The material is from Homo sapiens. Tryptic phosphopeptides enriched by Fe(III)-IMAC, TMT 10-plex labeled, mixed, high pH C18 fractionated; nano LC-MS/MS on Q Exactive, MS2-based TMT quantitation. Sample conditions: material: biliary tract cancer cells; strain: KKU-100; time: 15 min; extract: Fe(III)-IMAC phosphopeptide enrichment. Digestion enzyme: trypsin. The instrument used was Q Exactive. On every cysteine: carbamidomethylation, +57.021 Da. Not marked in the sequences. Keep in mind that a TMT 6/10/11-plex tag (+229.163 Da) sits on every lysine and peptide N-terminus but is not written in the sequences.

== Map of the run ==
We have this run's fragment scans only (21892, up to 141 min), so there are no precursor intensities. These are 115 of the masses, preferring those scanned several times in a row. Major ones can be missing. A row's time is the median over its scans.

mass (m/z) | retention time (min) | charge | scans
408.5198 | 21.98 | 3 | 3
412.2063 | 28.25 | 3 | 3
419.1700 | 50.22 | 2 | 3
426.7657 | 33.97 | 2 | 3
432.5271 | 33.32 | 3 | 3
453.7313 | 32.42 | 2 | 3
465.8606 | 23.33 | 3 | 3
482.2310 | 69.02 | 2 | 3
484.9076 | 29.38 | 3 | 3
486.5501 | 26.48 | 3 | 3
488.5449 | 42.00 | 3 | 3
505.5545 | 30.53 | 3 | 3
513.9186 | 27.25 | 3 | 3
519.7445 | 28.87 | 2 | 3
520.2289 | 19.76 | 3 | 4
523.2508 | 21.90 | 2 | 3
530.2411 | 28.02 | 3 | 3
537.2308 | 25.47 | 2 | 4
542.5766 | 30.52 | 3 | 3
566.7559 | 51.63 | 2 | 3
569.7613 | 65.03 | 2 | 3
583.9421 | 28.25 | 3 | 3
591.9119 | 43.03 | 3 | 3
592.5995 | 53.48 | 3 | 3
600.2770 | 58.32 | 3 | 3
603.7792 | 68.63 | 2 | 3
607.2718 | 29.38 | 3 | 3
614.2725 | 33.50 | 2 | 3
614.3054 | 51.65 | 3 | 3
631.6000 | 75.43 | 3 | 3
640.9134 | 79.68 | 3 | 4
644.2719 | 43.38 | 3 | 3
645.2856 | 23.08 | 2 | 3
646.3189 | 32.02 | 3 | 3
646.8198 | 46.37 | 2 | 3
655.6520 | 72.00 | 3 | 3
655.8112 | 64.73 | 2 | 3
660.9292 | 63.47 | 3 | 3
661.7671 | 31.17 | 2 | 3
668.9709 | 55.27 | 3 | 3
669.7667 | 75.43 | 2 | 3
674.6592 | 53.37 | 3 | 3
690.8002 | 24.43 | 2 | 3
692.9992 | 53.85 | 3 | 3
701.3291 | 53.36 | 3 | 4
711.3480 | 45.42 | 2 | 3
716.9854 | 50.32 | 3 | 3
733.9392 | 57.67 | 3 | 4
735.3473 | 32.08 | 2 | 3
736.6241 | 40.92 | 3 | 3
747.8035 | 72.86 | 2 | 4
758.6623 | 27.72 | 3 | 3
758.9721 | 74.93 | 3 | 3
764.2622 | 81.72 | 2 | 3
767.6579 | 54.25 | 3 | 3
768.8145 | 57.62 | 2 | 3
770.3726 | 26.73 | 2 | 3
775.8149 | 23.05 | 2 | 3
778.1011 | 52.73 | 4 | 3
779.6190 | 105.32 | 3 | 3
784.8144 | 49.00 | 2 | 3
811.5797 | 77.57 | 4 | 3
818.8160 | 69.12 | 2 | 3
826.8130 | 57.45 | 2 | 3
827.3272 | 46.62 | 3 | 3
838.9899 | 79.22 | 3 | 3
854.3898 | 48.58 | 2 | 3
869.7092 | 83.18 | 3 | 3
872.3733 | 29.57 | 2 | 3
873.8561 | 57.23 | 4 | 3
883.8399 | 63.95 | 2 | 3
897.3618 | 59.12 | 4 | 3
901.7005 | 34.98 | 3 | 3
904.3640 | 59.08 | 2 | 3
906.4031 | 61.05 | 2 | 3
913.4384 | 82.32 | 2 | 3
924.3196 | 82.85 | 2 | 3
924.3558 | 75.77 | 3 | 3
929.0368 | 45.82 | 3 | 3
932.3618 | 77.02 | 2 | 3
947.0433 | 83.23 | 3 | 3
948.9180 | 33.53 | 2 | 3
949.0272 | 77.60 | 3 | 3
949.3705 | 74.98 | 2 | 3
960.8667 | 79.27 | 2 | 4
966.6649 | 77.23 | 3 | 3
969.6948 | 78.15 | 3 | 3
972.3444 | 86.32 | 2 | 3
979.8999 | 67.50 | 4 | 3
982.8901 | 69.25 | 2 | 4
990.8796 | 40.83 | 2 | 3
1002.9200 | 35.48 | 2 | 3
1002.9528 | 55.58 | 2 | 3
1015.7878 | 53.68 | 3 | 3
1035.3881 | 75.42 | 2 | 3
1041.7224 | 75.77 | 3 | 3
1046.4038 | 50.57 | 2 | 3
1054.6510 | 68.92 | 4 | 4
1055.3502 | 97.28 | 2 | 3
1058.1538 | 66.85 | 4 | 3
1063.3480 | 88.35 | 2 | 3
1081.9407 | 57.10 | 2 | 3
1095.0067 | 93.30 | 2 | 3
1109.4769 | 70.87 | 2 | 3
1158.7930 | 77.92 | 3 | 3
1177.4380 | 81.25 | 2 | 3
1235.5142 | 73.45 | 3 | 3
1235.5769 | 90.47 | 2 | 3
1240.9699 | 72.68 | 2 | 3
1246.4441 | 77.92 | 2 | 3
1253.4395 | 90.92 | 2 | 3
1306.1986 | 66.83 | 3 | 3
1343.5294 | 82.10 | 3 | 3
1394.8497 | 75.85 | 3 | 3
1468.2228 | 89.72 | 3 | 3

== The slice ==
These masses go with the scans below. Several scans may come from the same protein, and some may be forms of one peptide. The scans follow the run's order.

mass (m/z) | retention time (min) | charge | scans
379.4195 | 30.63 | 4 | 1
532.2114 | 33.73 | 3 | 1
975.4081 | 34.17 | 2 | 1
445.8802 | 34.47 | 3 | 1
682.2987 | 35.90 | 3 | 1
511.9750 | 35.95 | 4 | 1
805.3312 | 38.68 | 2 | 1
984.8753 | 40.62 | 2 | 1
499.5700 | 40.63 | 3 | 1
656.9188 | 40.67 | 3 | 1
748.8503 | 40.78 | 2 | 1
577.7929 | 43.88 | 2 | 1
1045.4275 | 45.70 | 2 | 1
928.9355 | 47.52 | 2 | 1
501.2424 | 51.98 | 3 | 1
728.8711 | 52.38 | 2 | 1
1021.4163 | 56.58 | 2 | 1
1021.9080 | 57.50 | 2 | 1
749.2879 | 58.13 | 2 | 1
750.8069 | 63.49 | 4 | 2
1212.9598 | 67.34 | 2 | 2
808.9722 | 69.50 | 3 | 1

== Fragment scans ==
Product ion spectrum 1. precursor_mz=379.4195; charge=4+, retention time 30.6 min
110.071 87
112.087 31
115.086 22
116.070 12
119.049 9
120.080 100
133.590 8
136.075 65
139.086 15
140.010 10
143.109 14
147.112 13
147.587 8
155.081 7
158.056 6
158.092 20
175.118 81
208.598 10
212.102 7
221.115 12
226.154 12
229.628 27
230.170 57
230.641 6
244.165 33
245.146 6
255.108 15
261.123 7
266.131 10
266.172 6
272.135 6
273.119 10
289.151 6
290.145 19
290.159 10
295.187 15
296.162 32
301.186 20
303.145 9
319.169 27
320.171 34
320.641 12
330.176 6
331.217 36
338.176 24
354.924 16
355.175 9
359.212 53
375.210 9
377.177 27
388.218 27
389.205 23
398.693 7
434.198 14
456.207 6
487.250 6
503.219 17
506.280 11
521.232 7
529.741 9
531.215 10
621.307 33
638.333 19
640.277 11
Peak annotations:
y1: 175.118
y2: 290.145
y3: 377.177
y4: 434.198
b1: 359.212
b2: 506.280
b3: 621.307
b4^2: 389.205
y1-NH3: 158.092
y2-H2O: 272.135
y2-NH3: 273.119
y4-H2O^2: 208.598
y5-H3PO4: 503.219
y6-H3PO4: 640.277
y6-H3PO4^2: 320.641
y7-H3PO4^2: 398.693
y8-H3PO4^2: 456.207
y9-H3PO4^2: 529.741
a1: 331.217
p-H3PO4^4: 354.924
immonium H: 110.071
immonium R-NH3: 112.087
immonium F: 120.080
cleaved tag: 230.170
p-H3PO4^4 isotope: 355.175
Match: EFDRHS(+79.97)GSDR
Match confidence: 0.98
Protein: SERPINE1 mRNA-binding protein 1 (SERBP1, Q8NC51)

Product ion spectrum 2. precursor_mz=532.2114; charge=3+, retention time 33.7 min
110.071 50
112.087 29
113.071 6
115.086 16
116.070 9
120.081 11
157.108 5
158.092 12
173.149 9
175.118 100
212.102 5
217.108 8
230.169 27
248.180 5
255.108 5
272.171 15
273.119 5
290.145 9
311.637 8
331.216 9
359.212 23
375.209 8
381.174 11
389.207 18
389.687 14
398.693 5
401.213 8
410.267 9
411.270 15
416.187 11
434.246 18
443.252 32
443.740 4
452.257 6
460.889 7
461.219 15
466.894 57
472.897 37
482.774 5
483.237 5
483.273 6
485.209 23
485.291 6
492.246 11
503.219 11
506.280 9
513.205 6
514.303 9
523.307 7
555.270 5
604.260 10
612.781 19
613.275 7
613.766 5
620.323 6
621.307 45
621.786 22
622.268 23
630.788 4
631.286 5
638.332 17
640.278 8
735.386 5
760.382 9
Relative to scan 1, this peptide measures about 79.96 Da heavier. The peaks in common include that scan's b1, b2, b3, b4^2, y1 and y2.
Peak annotations:
y1: 175.118
y2: 290.145
b1: 359.212
b2: 506.280
b3: 621.307
b4^2: 389.207
y1-H2O: 157.108
y1-NH3: 158.092
y2-NH3: 273.119
y4-H3PO4: 416.187
b4-NH3: 760.382
b6-H3PO4^2: 492.246
b8-H3PO4^2: 604.260
a1: 331.216
immonium H: 110.071
immonium R-NH3: 112.087
immonium F: 120.081
cleaved tag: 230.169
Match: EFDRHS(+79.97)GS(+79.97)DR
Match confidence: 0.99
Protein: SERPINE1 mRNA-binding protein 1 (SERBP1, Q8NC51)

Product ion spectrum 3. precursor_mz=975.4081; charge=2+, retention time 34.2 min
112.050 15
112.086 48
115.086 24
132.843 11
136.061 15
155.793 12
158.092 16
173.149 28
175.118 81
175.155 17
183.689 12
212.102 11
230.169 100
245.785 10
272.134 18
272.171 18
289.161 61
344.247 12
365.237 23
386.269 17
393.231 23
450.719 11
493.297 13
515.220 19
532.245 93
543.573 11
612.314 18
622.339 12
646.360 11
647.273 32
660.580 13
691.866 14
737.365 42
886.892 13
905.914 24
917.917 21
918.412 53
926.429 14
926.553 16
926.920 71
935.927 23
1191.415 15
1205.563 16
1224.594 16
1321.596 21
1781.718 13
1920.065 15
Peak annotations:
y1: 175.118
y2: 289.161
y5: 532.245
y6: 647.273
b1: 393.231
b4: 622.339
b5: 737.365
y1-NH3: 158.092
y2-NH3: 272.134
y5-NH3: 515.220
b9-H3PO4: 1205.563
a1: 365.237
a3: 493.297
p-H3PO4^2: 926.429
immonium R-NH3: 112.086
cleaved tag: 230.169
Match: YGATDRS(+79.97)QDDGGENR
Match confidence: 0.90
Protein: Isoform 5 of RNA-binding protein 10 (RBM10, P98175-5) (or a close relative)

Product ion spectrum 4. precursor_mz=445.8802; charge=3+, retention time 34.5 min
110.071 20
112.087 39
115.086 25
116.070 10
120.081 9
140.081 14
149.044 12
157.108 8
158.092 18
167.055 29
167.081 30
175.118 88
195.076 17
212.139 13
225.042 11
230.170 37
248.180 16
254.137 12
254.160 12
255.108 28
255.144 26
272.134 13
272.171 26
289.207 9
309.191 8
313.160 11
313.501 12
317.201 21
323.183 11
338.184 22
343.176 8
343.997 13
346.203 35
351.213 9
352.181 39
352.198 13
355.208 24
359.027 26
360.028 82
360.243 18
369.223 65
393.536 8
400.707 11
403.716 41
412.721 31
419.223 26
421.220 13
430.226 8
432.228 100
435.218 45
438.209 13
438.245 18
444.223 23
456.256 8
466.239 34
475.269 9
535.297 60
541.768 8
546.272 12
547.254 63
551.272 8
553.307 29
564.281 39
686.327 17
Peak annotations:
y1: 175.118
y2: 272.171
y3: 369.223
b1: 317.201
b2: 432.228
b3: 547.254
b4^2: 352.181
b5^2: 400.707
y1-H2O: 157.108
y1-NH3: 158.092
y2-H2O: 254.160
y2-NH3: 255.144
y3-H2O: 351.213
y3-NH3: 352.198
y4-H3PO4: 438.245
y5-H3PO4: 535.297
y6-H3PO4^2: 346.203
y7-H3PO4^2: 403.716
b4-NH3: 686.327
b4-H2O^2: 343.176
b6-H3PO4^2: 435.218
a1: 289.207
int(DR): 272.134
immonium R-NH3: 112.087
cleaved tag: 230.170
Match: SDDRPS(+79.97)PPR
Match confidence: 0.99
Protein: Isoform 5 of RNA-binding protein 10 (RBM10, P98175-5) (or a close relative)

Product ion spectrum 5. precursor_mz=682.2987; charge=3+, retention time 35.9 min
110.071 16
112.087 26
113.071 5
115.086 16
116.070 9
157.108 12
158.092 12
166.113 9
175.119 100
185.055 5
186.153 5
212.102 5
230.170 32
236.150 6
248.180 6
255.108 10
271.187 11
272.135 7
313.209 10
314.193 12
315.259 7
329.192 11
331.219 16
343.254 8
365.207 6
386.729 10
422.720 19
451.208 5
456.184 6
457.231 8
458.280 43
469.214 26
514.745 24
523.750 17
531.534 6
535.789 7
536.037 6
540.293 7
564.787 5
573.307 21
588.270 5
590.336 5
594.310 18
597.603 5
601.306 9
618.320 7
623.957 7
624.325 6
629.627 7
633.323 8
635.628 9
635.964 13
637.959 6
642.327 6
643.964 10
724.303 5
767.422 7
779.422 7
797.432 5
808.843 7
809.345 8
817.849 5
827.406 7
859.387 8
Peak annotations:
y1: 175.119
y2: 331.219
y2^2: 166.113
b1: 343.254
b2: 458.280
b3: 573.307
b4^2: 365.207
b5^2: 422.720
b7^2: 523.750
b8^2: 588.270
y1-H2O: 157.108
y1-NH3: 158.092
y2-H2O: 313.209
y2-NH3: 314.193
y8-H3PO4^2: 451.208
b5-NH3: 827.406
b6-H2O^2: 457.231
b7-H2O^2: 514.745
b13-H3PO4^2: 808.843
a1: 315.259
int(DR): 272.135
immonium R-NH3: 112.087
cleaved tag: 230.170
b13-H3PO4^2 isotope: 809.345
Match: IDDRDSDEEGAS(+79.97)DRR
Match confidence: 0.90
Runners-up: IDDRDS(+79.97)DEEGASDRR 0.10
Protein: ATP-dependent RNA helicase DDX54 (DDX54, Q8TDD1)

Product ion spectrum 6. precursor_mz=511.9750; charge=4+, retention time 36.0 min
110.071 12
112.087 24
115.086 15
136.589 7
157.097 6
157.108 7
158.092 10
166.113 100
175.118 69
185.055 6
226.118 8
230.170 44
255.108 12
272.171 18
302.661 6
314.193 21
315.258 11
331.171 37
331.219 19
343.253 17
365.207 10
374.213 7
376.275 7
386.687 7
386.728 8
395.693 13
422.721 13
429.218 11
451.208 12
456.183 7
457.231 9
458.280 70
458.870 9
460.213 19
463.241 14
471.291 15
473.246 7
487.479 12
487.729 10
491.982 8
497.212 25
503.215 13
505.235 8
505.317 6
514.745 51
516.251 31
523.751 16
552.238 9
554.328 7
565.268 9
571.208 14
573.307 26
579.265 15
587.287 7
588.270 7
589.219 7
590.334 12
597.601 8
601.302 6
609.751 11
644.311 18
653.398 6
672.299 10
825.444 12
The same neutral mass as scan 5, at another charge and at about the same time. A modification may sit on another residue here, which would move the fragments between the two sites. The peaks in common include scan 5's b1, b2, b3, b4^2, b5^2, y1, y2 and y2^2.
Peak annotations:
y1: 175.118
y2: 331.219
y2^2: 166.113
y5^2: 302.661
y6^2: 331.171
y7^2: 395.693
y8^2: 460.213
b1: 343.253
b2: 458.280
b3: 573.307
b4^2: 365.207
b5^2: 422.721
y1-H2O: 157.108
y1-NH3: 158.092
y2-NH3: 314.193
y3-NH3: 429.218
y4-NH3: 516.251
y5-NH3: 587.287
y6-NH3: 644.311
y7-H2O^2: 386.687
y8-H2O^2: 451.208
y10-H3PO4^2: 552.238
y11-H3PO4^2: 609.751
b6-H3PO4^2: 457.231
b6-H2O^2: 497.212
b7-H3PO4^2: 514.745
b8-H3PO4^2: 579.265
b10-H3PO4^2: 672.299
a1: 315.258
p-H3PO4^4: 487.479
immonium R-NH3: 112.087
cleaved tag: 230.170
p-H3PO4^4 isotope: 487.729
Match: IDDRDS(+79.97)DEEGASDRR
Match confidence: 0.99
Protein: ATP-dependent RNA helicase DDX54 (DDX54, Q8TDD1)

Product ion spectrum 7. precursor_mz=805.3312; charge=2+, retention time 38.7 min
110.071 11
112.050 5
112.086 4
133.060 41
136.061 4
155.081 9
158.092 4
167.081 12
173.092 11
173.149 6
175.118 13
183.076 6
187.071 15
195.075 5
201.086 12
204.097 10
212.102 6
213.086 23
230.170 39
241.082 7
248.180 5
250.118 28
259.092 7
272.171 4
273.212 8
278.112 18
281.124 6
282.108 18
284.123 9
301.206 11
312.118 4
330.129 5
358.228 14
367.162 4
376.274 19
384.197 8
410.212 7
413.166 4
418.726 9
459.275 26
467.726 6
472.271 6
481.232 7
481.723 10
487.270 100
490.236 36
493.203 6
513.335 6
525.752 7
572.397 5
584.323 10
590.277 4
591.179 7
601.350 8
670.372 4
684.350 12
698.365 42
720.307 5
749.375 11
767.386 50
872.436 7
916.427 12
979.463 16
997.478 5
Peak annotations:
y1: 133.060
y2: 204.097
b1: 301.206
b2: 358.228
b3: 487.270
b4: 584.323
b5: 698.365
y2-NH3: 187.071
b6-H3PO4: 767.386
b8-H3PO4: 979.463
a1: 273.212
a3: 459.275
a5: 670.372
int(AE-CO): 173.092
int(AE-H2O): 183.076
int(AE): 201.086
int(PN): 212.102
int(PD): 213.086
int(EE-H2O): 241.082
int(EE): 259.092
int(GEP): 284.123
int(AEE-H2O): 312.118
int(AEE): 330.129
int(PDAE): 413.166
int(PNS(+79.97)PD): 591.179
cleaved tag: 230.170
Match: AGEPNS(+79.97)PDAEEAN
Match confidence: 0.99
Protein: RNA cytosine C(5)-methyltransferase NSUN2 (NSUN2, Q08J23)

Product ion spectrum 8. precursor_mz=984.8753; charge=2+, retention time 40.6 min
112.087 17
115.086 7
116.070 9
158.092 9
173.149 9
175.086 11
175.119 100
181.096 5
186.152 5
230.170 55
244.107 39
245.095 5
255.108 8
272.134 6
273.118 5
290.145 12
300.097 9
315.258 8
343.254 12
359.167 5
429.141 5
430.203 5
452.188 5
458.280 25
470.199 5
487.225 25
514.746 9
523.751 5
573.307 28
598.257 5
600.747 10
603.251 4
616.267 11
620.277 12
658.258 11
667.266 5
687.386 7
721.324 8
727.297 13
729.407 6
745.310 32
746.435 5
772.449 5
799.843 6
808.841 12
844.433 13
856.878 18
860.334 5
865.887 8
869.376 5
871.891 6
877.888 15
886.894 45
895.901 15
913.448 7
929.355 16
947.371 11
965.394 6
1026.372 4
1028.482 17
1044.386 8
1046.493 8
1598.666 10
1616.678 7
Compared with scan 6, this peptide measures about 76.13 Da lighter. Recurring here: that scan's b1, b2, b3 and y1.
Peak annotations:
y1: 175.119
y2: 290.145
b1: 343.254
b2: 458.280
b3: 573.307
b4: 729.407
b5: 844.433
y1-NH3: 158.092
y2-H2O: 272.134
y2-NH3: 273.118
y3-H3PO4: 359.167
y4-H3PO4: 430.203
y5-H3PO4: 487.225
y6-H3PO4: 616.267
y7-H3PO4: 745.310
y8-H3PO4: 860.334
b6-H3PO4: 913.448
b7-H3PO4: 1028.482
b7-H3PO4^2: 514.746
a1: 315.258
immonium R-NH3: 112.087
cleaved tag: 230.170
Match: IDDRDS(+79.97)DEEGAS(+79.97)DR
Match confidence: 0.99
Protein: ATP-dependent RNA helicase DDX54 (DDX54, Q8TDD1)

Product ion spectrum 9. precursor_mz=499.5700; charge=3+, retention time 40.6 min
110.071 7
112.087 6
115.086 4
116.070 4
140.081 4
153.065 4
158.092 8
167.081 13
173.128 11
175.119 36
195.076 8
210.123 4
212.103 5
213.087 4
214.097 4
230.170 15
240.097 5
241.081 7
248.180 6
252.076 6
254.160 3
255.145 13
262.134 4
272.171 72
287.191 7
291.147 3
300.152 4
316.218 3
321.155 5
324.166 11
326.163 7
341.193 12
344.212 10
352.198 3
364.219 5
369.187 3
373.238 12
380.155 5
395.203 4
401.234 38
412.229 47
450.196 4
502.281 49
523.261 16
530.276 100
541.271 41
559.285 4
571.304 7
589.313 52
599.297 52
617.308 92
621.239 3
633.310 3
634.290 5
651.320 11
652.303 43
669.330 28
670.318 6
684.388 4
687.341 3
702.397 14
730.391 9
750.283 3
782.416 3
Peak annotations:
y1: 175.119
y2: 272.171
b1: 287.191
b2: 344.212
b3: 401.234
b4: 530.276
b5: 617.308
b6: 730.391
y1-NH3: 158.092
y2-H2O: 254.160
y2-NH3: 255.145
y3-H3PO4: 341.193
y4-H3PO4: 412.229
y5-H3PO4: 541.271
y5-H2O: 621.239
y6-H3PO4: 669.330
y6-NH3: 750.283
y7-H3PO4: 782.416
b5-H2O: 599.297
a2: 316.218
a3: 373.238
a4: 502.281
a5: 589.313
a6: 702.397
immonium R-NH3: 112.087
cleaved tag: 230.170
Match: GGGESLQEAS(+79.97)PR
Match confidence: 0.99
Protein: Isoform 5 of RNA-binding protein 10 (RBM10, P98175-5)

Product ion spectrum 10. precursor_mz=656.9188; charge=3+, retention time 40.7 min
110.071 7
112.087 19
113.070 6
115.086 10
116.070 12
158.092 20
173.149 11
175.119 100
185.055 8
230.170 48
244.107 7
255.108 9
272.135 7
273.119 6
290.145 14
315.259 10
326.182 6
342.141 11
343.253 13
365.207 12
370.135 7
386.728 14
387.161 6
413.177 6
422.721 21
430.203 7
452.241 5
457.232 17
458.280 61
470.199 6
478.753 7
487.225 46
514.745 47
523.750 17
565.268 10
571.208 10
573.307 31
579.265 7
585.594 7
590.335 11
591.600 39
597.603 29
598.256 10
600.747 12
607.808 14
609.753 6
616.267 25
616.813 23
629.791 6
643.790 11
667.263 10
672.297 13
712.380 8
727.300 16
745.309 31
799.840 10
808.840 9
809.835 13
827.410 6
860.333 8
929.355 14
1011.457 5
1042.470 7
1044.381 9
The same neutral mass as scan 8, in a different charge state and at about the same time. Shared peaks include that scan's b1, b2, b3, y1 and y2.
Peak annotations:
y1: 175.119
y2: 290.145
b1: 343.253
b2: 458.280
b3: 573.307
b4^2: 365.207
b5^2: 422.721
y1-NH3: 158.092
y2-H2O: 272.135
y2-NH3: 273.119
y4-H3PO4: 430.203
y5-H3PO4: 487.225
y6-H3PO4: 616.267
y7-H3PO4: 745.309
y8-H3PO4: 860.333
b4-NH3: 712.380
b5-NH3: 827.410
b6-H3PO4^2: 457.232
b7-H3PO4^2: 514.745
b8-H3PO4^2: 579.265
b9-H3PO4^2: 643.790
b10-H3PO4^2: 672.297
a1: 315.259
int(DDR): 387.161
immonium R-NH3: 112.087
cleaved tag: 230.170
Match: IDDRDS(+79.97)DEEGAS(+79.97)DR
Match confidence: 0.99
Protein: ATP-dependent RNA helicase DDX54 (DDX54, Q8TDD1)

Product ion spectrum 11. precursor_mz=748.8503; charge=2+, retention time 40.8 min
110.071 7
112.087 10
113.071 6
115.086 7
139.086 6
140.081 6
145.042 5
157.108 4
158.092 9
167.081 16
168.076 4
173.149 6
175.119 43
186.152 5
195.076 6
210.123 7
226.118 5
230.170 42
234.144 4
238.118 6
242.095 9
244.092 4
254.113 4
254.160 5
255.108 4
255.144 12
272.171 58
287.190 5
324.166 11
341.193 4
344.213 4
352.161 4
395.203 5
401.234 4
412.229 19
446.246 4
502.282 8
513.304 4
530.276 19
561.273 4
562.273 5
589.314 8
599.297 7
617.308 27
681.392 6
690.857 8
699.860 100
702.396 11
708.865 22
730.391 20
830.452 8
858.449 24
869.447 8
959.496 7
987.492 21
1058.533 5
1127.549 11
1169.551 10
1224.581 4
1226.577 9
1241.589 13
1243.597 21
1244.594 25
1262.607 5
The same neutral mass as scan 9, at another charge and at about the same time. The peaks in common include that scan's b1, b2, b3, b4, b5, b6, y1 and y2.
Peak annotations:
y1: 175.119
y2: 272.171
b1: 287.190
b2: 344.213
b3: 401.234
b4: 530.276
b5: 617.308
b6: 730.391
b7: 858.449
b8: 987.492
b9: 1058.533
y1-H2O: 157.108
y1-NH3: 158.092
y2-H2O: 254.160
y2-NH3: 255.144
y3-H3PO4: 341.193
y4-H3PO4: 412.229
y8-H3PO4: 869.447
b5-H2O: 599.297
b10-H3PO4: 1127.549
a4: 502.282
a5: 589.314
a6: 702.396
a7: 830.452
a8: 959.496
p-H3PO4^2: 699.860
int(GGE): 244.092
immonium R-NH3: 112.087
cleaved tag: 230.170
Match: GGGESLQEAS(+79.97)PR
Match confidence: 0.99
Protein: Isoform 5 of RNA-binding protein 10 (RBM10, P98175-5)

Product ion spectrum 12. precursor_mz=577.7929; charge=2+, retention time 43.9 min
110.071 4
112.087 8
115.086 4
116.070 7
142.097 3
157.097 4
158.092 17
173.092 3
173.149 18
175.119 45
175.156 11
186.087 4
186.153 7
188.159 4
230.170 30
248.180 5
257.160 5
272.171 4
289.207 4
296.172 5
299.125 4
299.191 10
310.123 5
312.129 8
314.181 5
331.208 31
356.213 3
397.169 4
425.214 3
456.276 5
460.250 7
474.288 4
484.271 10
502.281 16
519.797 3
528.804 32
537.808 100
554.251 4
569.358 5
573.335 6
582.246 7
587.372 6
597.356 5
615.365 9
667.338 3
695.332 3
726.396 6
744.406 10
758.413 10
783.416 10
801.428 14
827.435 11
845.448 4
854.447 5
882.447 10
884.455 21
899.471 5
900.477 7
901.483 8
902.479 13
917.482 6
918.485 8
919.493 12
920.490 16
Peak annotations:
y1: 175.119
y3: 331.208
y4: 460.250
y5: 573.335
y7: 758.413
b1: 397.169
b3: 582.246
b4: 695.332
y1-NH3: 158.092
y2-NH3: 257.160
y3-NH3: 314.181
b2-H3PO4: 356.213
b3-H3PO4: 484.271
b4-H3PO4: 597.356
b5-H3PO4: 726.396
b6-H3PO4: 783.416
a3: 554.251
a4: 667.338
p-H3PO4^2: 528.804
immonium R-NH3: 112.087
cleaved tag: 230.170
Match: S(+79.97)GQIEGVR
Match confidence: 0.99
Protein: PH-interacting protein (PHIP, Q8WWQ0)

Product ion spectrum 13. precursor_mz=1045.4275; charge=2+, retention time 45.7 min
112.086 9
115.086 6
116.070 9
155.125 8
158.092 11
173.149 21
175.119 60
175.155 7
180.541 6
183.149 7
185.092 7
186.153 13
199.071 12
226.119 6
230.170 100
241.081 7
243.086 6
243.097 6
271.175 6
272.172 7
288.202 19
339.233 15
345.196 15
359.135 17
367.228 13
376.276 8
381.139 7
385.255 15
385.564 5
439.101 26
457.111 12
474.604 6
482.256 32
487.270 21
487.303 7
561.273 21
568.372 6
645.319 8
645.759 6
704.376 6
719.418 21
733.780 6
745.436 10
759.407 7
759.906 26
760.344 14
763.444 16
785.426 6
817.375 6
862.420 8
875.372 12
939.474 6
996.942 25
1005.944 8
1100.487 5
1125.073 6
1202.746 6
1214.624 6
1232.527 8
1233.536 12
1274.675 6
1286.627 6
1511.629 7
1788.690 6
Peak annotations:
y1: 175.119
y2: 288.202
b1: 367.228
b2: 482.256
b3: 645.319
b4: 760.344
b5: 875.372
y1-NH3: 158.092
y2-NH3: 271.175
y11-H3PO4: 1232.527
a1: 339.233
immonium R-NH3: 112.086
cleaved tag: 230.170
y11-H3PO4 isotope: 1233.536
Match: HDYDDS(+79.97)SEEQSAEIR
Match confidence: 0.45
Runners-up: HDYDDSS(+79.97)EEQSAEIR 0.40; HDYDDSSEEQS(+79.97)AEIR 0.15
Protein: a variant or close relative of Isoform 5 of RNA-binding protein 10 (RBM10, P98175-5)

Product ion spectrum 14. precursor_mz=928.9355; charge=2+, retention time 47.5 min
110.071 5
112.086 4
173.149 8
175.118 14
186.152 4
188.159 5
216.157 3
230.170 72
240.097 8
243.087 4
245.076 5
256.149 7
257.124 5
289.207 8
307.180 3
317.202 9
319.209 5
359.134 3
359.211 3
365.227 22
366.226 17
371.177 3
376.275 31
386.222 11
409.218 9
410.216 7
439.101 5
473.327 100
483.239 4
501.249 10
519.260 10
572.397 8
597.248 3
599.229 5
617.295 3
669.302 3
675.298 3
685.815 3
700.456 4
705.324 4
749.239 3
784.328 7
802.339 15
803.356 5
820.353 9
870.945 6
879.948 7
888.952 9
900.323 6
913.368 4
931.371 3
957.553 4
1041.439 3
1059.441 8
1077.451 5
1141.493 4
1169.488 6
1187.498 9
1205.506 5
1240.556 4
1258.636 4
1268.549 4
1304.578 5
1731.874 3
Peak annotations:
y1: 376.275
y2: 473.327
y3: 572.397
y4: 700.456
y6: 957.553
y9: 1258.636
b1: 317.202
b3: 599.229
b6: 900.323
b2-H3PO4: 386.222
b3-H3PO4: 501.249
b6-H3PO4: 802.339
b7-H3PO4: 931.371
b8-H3PO4: 1059.441
b9-H3PO4: 1187.498
a1: 289.207
p-H3PO4^2: 879.948
int(ED): 245.076
int(QQ): 257.124
cleaved tag: 230.170
Match: SS(+79.97)DGEDEQQVPK
Match confidence: 0.95
Protein: Nuclear factor interleukin-3-regulated protein (NFIL3, Q16649)

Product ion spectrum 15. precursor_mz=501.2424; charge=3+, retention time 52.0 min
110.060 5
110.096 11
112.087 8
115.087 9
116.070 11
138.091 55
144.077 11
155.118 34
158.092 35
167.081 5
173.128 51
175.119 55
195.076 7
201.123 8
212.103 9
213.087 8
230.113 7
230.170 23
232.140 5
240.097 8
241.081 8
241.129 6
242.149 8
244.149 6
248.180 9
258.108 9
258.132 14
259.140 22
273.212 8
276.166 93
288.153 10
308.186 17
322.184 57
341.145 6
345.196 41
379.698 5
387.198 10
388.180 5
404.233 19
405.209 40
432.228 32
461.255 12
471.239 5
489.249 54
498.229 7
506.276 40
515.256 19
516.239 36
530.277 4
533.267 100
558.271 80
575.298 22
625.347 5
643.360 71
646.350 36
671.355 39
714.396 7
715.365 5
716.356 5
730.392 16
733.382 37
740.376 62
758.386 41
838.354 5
Peak annotations:
y1: 175.119
y2: 276.166
y3: 405.209
y4: 533.267
y5: 646.350
y6: 733.382
b1: 345.196
b2: 432.228
b3: 489.249
y1-NH3: 158.092
y2-NH3: 259.140
y3-H2O: 387.198
y3-NH3: 388.180
y4-H2O: 515.256
y4-NH3: 516.239
y4-H2O^2: 258.132
y6-H2O: 715.365
y6-NH3: 716.356
y8-H2O^2: 498.229
y10-H3PO4^2: 530.277
b3-H2O: 471.239
b4-H3PO4: 558.271
b5-H3PO4: 671.355
b6-H3PO4: 758.386
b6-H2O: 838.354
a2: 404.233
a3: 461.255
int(IS-CO): 173.128
int(IS): 201.123
int(QE-CO): 230.113
int(QE-H2O): 240.097
int(LQ): 242.149
int(QE): 258.108
immonium R-NH3: 112.087
cleaved tag: 230.170
Match: DSGS(+79.97)ISLQETR
Match confidence: 0.99
Protein: STE20-like serine/threonine-protein kinase (SLK, Q9H2G2)

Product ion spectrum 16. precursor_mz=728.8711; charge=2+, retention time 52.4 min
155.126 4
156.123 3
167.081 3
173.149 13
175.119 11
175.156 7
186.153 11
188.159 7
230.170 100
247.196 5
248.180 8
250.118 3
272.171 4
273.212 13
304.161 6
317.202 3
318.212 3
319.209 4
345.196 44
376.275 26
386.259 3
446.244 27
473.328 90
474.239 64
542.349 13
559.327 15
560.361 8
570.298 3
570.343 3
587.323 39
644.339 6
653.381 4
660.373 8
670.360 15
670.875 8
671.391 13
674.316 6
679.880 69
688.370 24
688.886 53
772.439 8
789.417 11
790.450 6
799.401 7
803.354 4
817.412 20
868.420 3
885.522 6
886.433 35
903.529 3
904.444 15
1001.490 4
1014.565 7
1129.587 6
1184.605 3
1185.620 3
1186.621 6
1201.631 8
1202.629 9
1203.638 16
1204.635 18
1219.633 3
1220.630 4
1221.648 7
Peak annotations:
y1: 376.275
y2: 473.328
b1: 345.196
b2: 474.239
b3: 587.323
b4: 688.370
b5: 817.412
y3-H3PO4: 542.349
y4-H3PO4: 671.391
y5-H3PO4: 772.439
y6-H3PO4: 885.522
y7-H3PO4: 1014.565
b4-H2O: 670.360
b5-H2O: 799.401
b6-H3PO4: 886.433
a1: 317.202
a2: 446.244
a3: 559.327
a4: 660.373
a5: 789.417
p-H3PO4^2: 679.880
cleaved tag: 230.170
Match: DELTES(+79.97)PK
Match confidence: 0.99
Protein: SERPINE1 mRNA-binding protein 1 (SERBP1, Q8NC51)

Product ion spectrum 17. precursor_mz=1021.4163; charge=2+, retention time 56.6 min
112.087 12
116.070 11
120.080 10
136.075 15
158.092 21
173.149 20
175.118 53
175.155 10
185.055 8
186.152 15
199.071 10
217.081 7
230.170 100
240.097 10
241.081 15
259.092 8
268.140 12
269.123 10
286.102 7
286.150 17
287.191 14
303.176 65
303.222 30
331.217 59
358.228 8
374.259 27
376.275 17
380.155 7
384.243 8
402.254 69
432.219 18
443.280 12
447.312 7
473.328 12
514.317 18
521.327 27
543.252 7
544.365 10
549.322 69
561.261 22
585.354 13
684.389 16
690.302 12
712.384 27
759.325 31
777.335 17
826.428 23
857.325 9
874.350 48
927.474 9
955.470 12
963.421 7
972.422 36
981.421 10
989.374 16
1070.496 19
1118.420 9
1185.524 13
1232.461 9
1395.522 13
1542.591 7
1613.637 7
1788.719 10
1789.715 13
Peak annotations:
y1: 175.118
y2: 303.176
y3: 432.219
y4: 561.261
y5: 690.302
b1: 331.217
b2: 402.254
b3: 549.322
b4: 712.384
b5: 826.428
b6: 955.470
b7: 1070.496
b8: 1185.524
y1-NH3: 158.092
y2-NH3: 286.150
y4-H2O: 543.252
y6-H3PO4: 759.325
y7-H3PO4: 874.350
y8-H3PO4: 989.374
y9-H3PO4: 1118.420
y10-H3PO4: 1232.461
y11-H3PO4: 1395.522
y12-H3PO4: 1542.591
y13-H3PO4: 1613.637
b2-H2O: 384.243
a1: 303.222
a2: 374.259
a3: 521.327
a4: 684.389
a6: 927.474
p-H3PO4^2: 972.422
int(EE-H2O): 241.081
int(EE): 259.092
immonium R-NH3: 112.087
immonium F: 120.080
immonium Y: 136.075
cleaved tag: 230.170
Match: TAFYNEDDS(+79.97)EEEQR
Match confidence: 0.99
Protein: PH-interacting protein (PHIP, Q8WWQ0)

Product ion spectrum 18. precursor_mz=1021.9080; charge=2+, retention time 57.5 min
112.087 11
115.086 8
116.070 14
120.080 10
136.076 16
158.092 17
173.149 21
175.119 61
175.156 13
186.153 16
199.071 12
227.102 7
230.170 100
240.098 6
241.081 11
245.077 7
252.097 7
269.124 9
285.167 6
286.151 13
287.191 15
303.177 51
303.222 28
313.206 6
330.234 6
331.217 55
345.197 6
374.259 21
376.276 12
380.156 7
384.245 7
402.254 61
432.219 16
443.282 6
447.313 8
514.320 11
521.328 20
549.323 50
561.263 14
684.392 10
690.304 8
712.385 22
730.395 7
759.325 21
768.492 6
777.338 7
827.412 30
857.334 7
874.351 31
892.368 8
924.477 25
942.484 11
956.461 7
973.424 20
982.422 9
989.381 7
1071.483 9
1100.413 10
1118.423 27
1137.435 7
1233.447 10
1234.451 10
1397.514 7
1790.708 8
Peak annotations:
y1: 175.119
y2: 303.177
y3: 432.219
y4: 561.263
y5: 690.304
b1: 331.217
b2: 402.254
b3: 549.323
b4: 712.385
y1-NH3: 158.092
y2-H2O: 285.167
y2-NH3: 286.151
y6-H3PO4: 759.325
y7-H3PO4: 874.351
y8-H3PO4: 989.381
y9-H3PO4: 1118.423
b2-H2O: 384.245
a1: 303.222
a2: 374.259
a3: 521.328
a4: 684.392
int(ED): 245.077
immonium R-NH3: 112.087
immonium F: 120.080
immonium Y: 136.076
cleaved tag: 230.170
Match: TAFYNEDDS(+79.97)EEEQR selected as M+1
Match confidence: 0.99
Protein: PH-interacting protein (PHIP, Q8WWQ0)

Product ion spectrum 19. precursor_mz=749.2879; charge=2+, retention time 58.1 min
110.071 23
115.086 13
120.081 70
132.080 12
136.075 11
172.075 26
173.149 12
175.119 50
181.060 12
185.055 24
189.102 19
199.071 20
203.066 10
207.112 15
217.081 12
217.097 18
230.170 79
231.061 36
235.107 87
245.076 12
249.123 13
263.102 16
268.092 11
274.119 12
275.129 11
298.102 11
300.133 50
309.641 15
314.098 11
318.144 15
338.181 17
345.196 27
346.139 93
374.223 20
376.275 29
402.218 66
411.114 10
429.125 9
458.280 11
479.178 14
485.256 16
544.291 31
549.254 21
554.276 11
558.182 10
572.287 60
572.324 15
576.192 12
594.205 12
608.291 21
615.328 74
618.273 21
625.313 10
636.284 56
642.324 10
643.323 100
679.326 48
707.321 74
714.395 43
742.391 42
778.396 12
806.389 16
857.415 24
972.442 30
Peak annotations: no assignments
Match: none found

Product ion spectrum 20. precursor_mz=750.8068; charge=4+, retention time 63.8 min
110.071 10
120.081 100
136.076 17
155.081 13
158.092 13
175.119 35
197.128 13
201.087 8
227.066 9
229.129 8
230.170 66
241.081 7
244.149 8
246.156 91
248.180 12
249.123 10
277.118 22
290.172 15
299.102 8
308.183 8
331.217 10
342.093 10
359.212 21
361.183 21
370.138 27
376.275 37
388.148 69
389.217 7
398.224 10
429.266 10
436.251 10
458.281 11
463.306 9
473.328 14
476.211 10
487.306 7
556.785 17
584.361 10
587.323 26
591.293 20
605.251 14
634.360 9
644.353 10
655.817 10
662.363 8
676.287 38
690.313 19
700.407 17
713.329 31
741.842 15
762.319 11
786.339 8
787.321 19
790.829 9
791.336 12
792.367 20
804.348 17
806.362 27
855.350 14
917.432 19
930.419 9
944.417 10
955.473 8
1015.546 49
Peak annotations:
y1: 175.119
y2: 246.156
y3: 361.183
y4: 476.211
y5: 605.251
y6: 676.287
y7: 804.348
y8: 917.432
y12^2: 690.313
b3: 429.266
b5: 644.353
b7^2: 436.251
y1-NH3: 158.092
y2-NH3: 229.129
y7-H2O: 786.339
y7-NH3: 787.321
b10-H3PO4^2: 556.785
b13-H3PO4^2: 762.319
b14-H3PO4^2: 790.829
b15-H3PO4^2: 855.350
int(AE): 201.087
int(EF-CO): 249.123
int(EF): 277.118
immonium F: 120.081
cleaved tag: 230.170
b14-H3PO4^2 isotope: 791.336
Match: GAASQARGS(+79.97)DS(+79.97)EDGEFEIQAEDDAR
Match confidence: 0.90
Runners-up: GAAS(+79.97)QARGSDS(+79.97)EDGEFEIQAEDDAR 0.10
Protein: ATP-dependent RNA helicase DDX54 (DDX54, Q8TDD1)

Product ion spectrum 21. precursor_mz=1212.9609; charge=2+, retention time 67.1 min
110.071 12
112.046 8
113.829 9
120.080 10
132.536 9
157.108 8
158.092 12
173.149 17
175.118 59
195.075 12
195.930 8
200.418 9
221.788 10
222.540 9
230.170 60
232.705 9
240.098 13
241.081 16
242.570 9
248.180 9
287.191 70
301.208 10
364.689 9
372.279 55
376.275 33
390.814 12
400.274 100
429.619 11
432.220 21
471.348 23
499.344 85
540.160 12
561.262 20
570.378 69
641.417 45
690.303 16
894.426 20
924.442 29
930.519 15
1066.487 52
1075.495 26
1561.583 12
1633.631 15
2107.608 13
Peak annotations:
y1: 175.118
y3: 432.220
y4: 561.262
y5: 690.303
b1: 287.191
b2: 400.274
b3: 499.344
b4: 570.378
b5: 641.417
y1-H2O: 157.108
y1-NH3: 158.092
b8-H3PO4: 930.519
a2: 372.279
a3: 471.348
cleaved tag: 230.170
Match: GLVAAYS(+79.97)GES(+79.97)DS(+79.97)EEEQER
Match confidence: 0.75
Runners-up: GLVAAY(+79.97)S(+79.97)GESDS(+79.97)EEEQER 0.10; GLVAAY(+79.97)S(+79.97)GES(+79.97)DSEEEQER 0.05
Protein: Isoform 5 of RNA-binding protein 10 (RBM10, P98175-5) (or a close relative)

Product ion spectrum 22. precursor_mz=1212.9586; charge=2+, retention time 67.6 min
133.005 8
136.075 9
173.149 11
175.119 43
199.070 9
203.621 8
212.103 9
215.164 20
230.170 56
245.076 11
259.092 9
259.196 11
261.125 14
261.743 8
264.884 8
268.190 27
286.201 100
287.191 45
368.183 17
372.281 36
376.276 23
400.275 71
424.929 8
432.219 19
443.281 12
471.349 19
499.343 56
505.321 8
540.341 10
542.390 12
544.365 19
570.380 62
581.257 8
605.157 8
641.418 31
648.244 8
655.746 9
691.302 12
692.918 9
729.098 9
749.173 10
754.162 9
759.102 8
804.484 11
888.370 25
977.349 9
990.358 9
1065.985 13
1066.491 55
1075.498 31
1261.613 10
Peak annotations:
y1: 175.119
y3: 432.219
b1: 287.191
b2: 400.275
b3: 499.343
b4: 570.380
b5: 641.418
b6: 804.484
y7-H3PO4: 888.370
a1: 259.196
a2: 372.281
a3: 471.349
int(EE): 259.092
immonium Y: 136.075
cleaved tag: 230.170
Match: GLVAAYS(+79.97)GES(+79.97)DS(+79.97)EEEQER
Match confidence: 0.80
Runners-up: GLVAAY(+79.97)S(+79.97)GESDS(+79.97)EEEQER 0.10
Protein: Isoform 5 of RNA-binding protein 10 (RBM10, P98175-5) (or a close relative)

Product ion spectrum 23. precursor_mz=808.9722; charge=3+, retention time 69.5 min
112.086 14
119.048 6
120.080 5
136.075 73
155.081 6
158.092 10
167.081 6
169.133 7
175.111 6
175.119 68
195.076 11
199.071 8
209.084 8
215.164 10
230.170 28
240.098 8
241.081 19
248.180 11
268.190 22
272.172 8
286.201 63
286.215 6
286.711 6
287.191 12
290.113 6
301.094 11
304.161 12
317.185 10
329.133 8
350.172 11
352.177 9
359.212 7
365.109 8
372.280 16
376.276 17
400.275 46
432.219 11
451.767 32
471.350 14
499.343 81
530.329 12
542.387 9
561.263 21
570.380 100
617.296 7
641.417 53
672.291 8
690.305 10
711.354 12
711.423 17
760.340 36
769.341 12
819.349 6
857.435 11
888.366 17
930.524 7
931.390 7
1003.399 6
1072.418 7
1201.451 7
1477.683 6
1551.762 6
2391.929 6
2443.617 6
Peak annotations:
y1: 175.119
y2: 304.161
y3: 432.219
y4: 561.263
y5: 690.305
y6: 819.349
b1: 287.191
b2: 400.275
b3: 499.343
b4: 570.380
b5: 641.417
y1-NH3: 158.092
y5-H2O: 672.291
y7-H3PO4: 888.366
y8-H3PO4: 1003.399
b8-H3PO4: 930.524
a2: 372.280
a3: 471.350
a4: 542.387
immonium R-NH3: 112.086
immonium Y: 136.075
cleaved tag: 230.170
Match: GLVAAYS(+79.97)GES(+79.97)DS(+79.97)EEEQER
Match confidence: 0.95
Protein: Isoform 5 of RNA-binding protein 10 (RBM10, P98175-5) (or a close relative)

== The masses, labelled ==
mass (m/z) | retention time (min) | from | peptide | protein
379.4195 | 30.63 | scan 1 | EFDRHS(+79.97)GSDR | SERBP1
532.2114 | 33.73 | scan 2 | EFDRHS(+79.97)GS(+79.97)DR | SERBP1
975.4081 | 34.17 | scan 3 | YGATDRS(+79.97)QDDGGENR | RBM10 (or a close relative)
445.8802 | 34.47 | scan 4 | SDDRPS(+79.97)PPR | RBM10 (or a close relative)
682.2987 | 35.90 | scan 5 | IDDRDSDEEGAS(+79.97)DRR (site uncertain) | DDX54
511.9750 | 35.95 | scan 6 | IDDRDS(+79.97)DEEGASDRR | DDX54
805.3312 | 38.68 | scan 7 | AGEPNS(+79.97)PDAEEAN | NSUN2
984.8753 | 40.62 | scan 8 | IDDRDS(+79.97)DEEGAS(+79.97)DR | DDX54
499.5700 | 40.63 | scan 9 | GGGESLQEAS(+79.97)PR | RBM10
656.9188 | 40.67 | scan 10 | IDDRDS(+79.97)DEEGAS(+79.97)DR | DDX54
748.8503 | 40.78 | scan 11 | GGGESLQEAS(+79.97)PR | RBM10
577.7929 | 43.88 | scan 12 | S(+79.97)GQIEGVR | PHIP
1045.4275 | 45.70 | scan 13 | HDYDDS(+79.97)SEEQSAEIR (site uncertain) | a variant or close relative of RBM10
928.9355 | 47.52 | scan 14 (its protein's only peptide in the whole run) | SS(+79.97)DGEDEQQVPK | NFIL3 (rests on one peptide)
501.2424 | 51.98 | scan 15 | DSGS(+79.97)ISLQETR | SLK
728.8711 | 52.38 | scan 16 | DELTES(+79.97)PK | SERBP1
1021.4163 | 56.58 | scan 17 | TAFYNEDDS(+79.97)EEEQR | PHIP
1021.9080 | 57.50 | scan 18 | TAFYNEDDS(+79.97)EEEQR selected as M+1 | PHIP
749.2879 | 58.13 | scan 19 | unlabelled | -
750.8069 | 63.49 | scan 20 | GAASQARGS(+79.97)DS(+79.97)EDGEFEIQAEDDAR (site uncertain) | DDX54
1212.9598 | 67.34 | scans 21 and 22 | GLVAAYS(+79.97)GES(+79.97)DS(+79.97)EEEQER (site uncertain) | RBM10 (or a close relative)
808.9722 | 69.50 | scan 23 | GLVAAYS(+79.97)GES(+79.97)DS(+79.97)EEEQER | RBM10 (or a close relative)

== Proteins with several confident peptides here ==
- Scans 1, 2 and 16: 2 peptides of SERPINE1 mRNA-binding protein 1 (SERBP1, Q8NC51). These scans cover residues 192-201 and 229-236 of its 408 residues.
- Scans 3, 4, 9, 11, 13, 21, 22 and 23: 5 peptides of Isoform 5 of RNA-binding protein 10 (RBM10, P98175-5) or of its close relatives.
- Scans 5, 6, 8, 10 and 20: 3 peptides of ATP-dependent RNA helicase DDX54 (DDX54, Q8TDD1). These scans cover residues 31-55 and 777-791 of its 881 residues.
- Scans 12, 17 and 18: 2 peptides of PH-interacting protein (PHIP, Q8WWQ0). These scans cover residues 692-699 and 1775-1788 of its 1821 residues.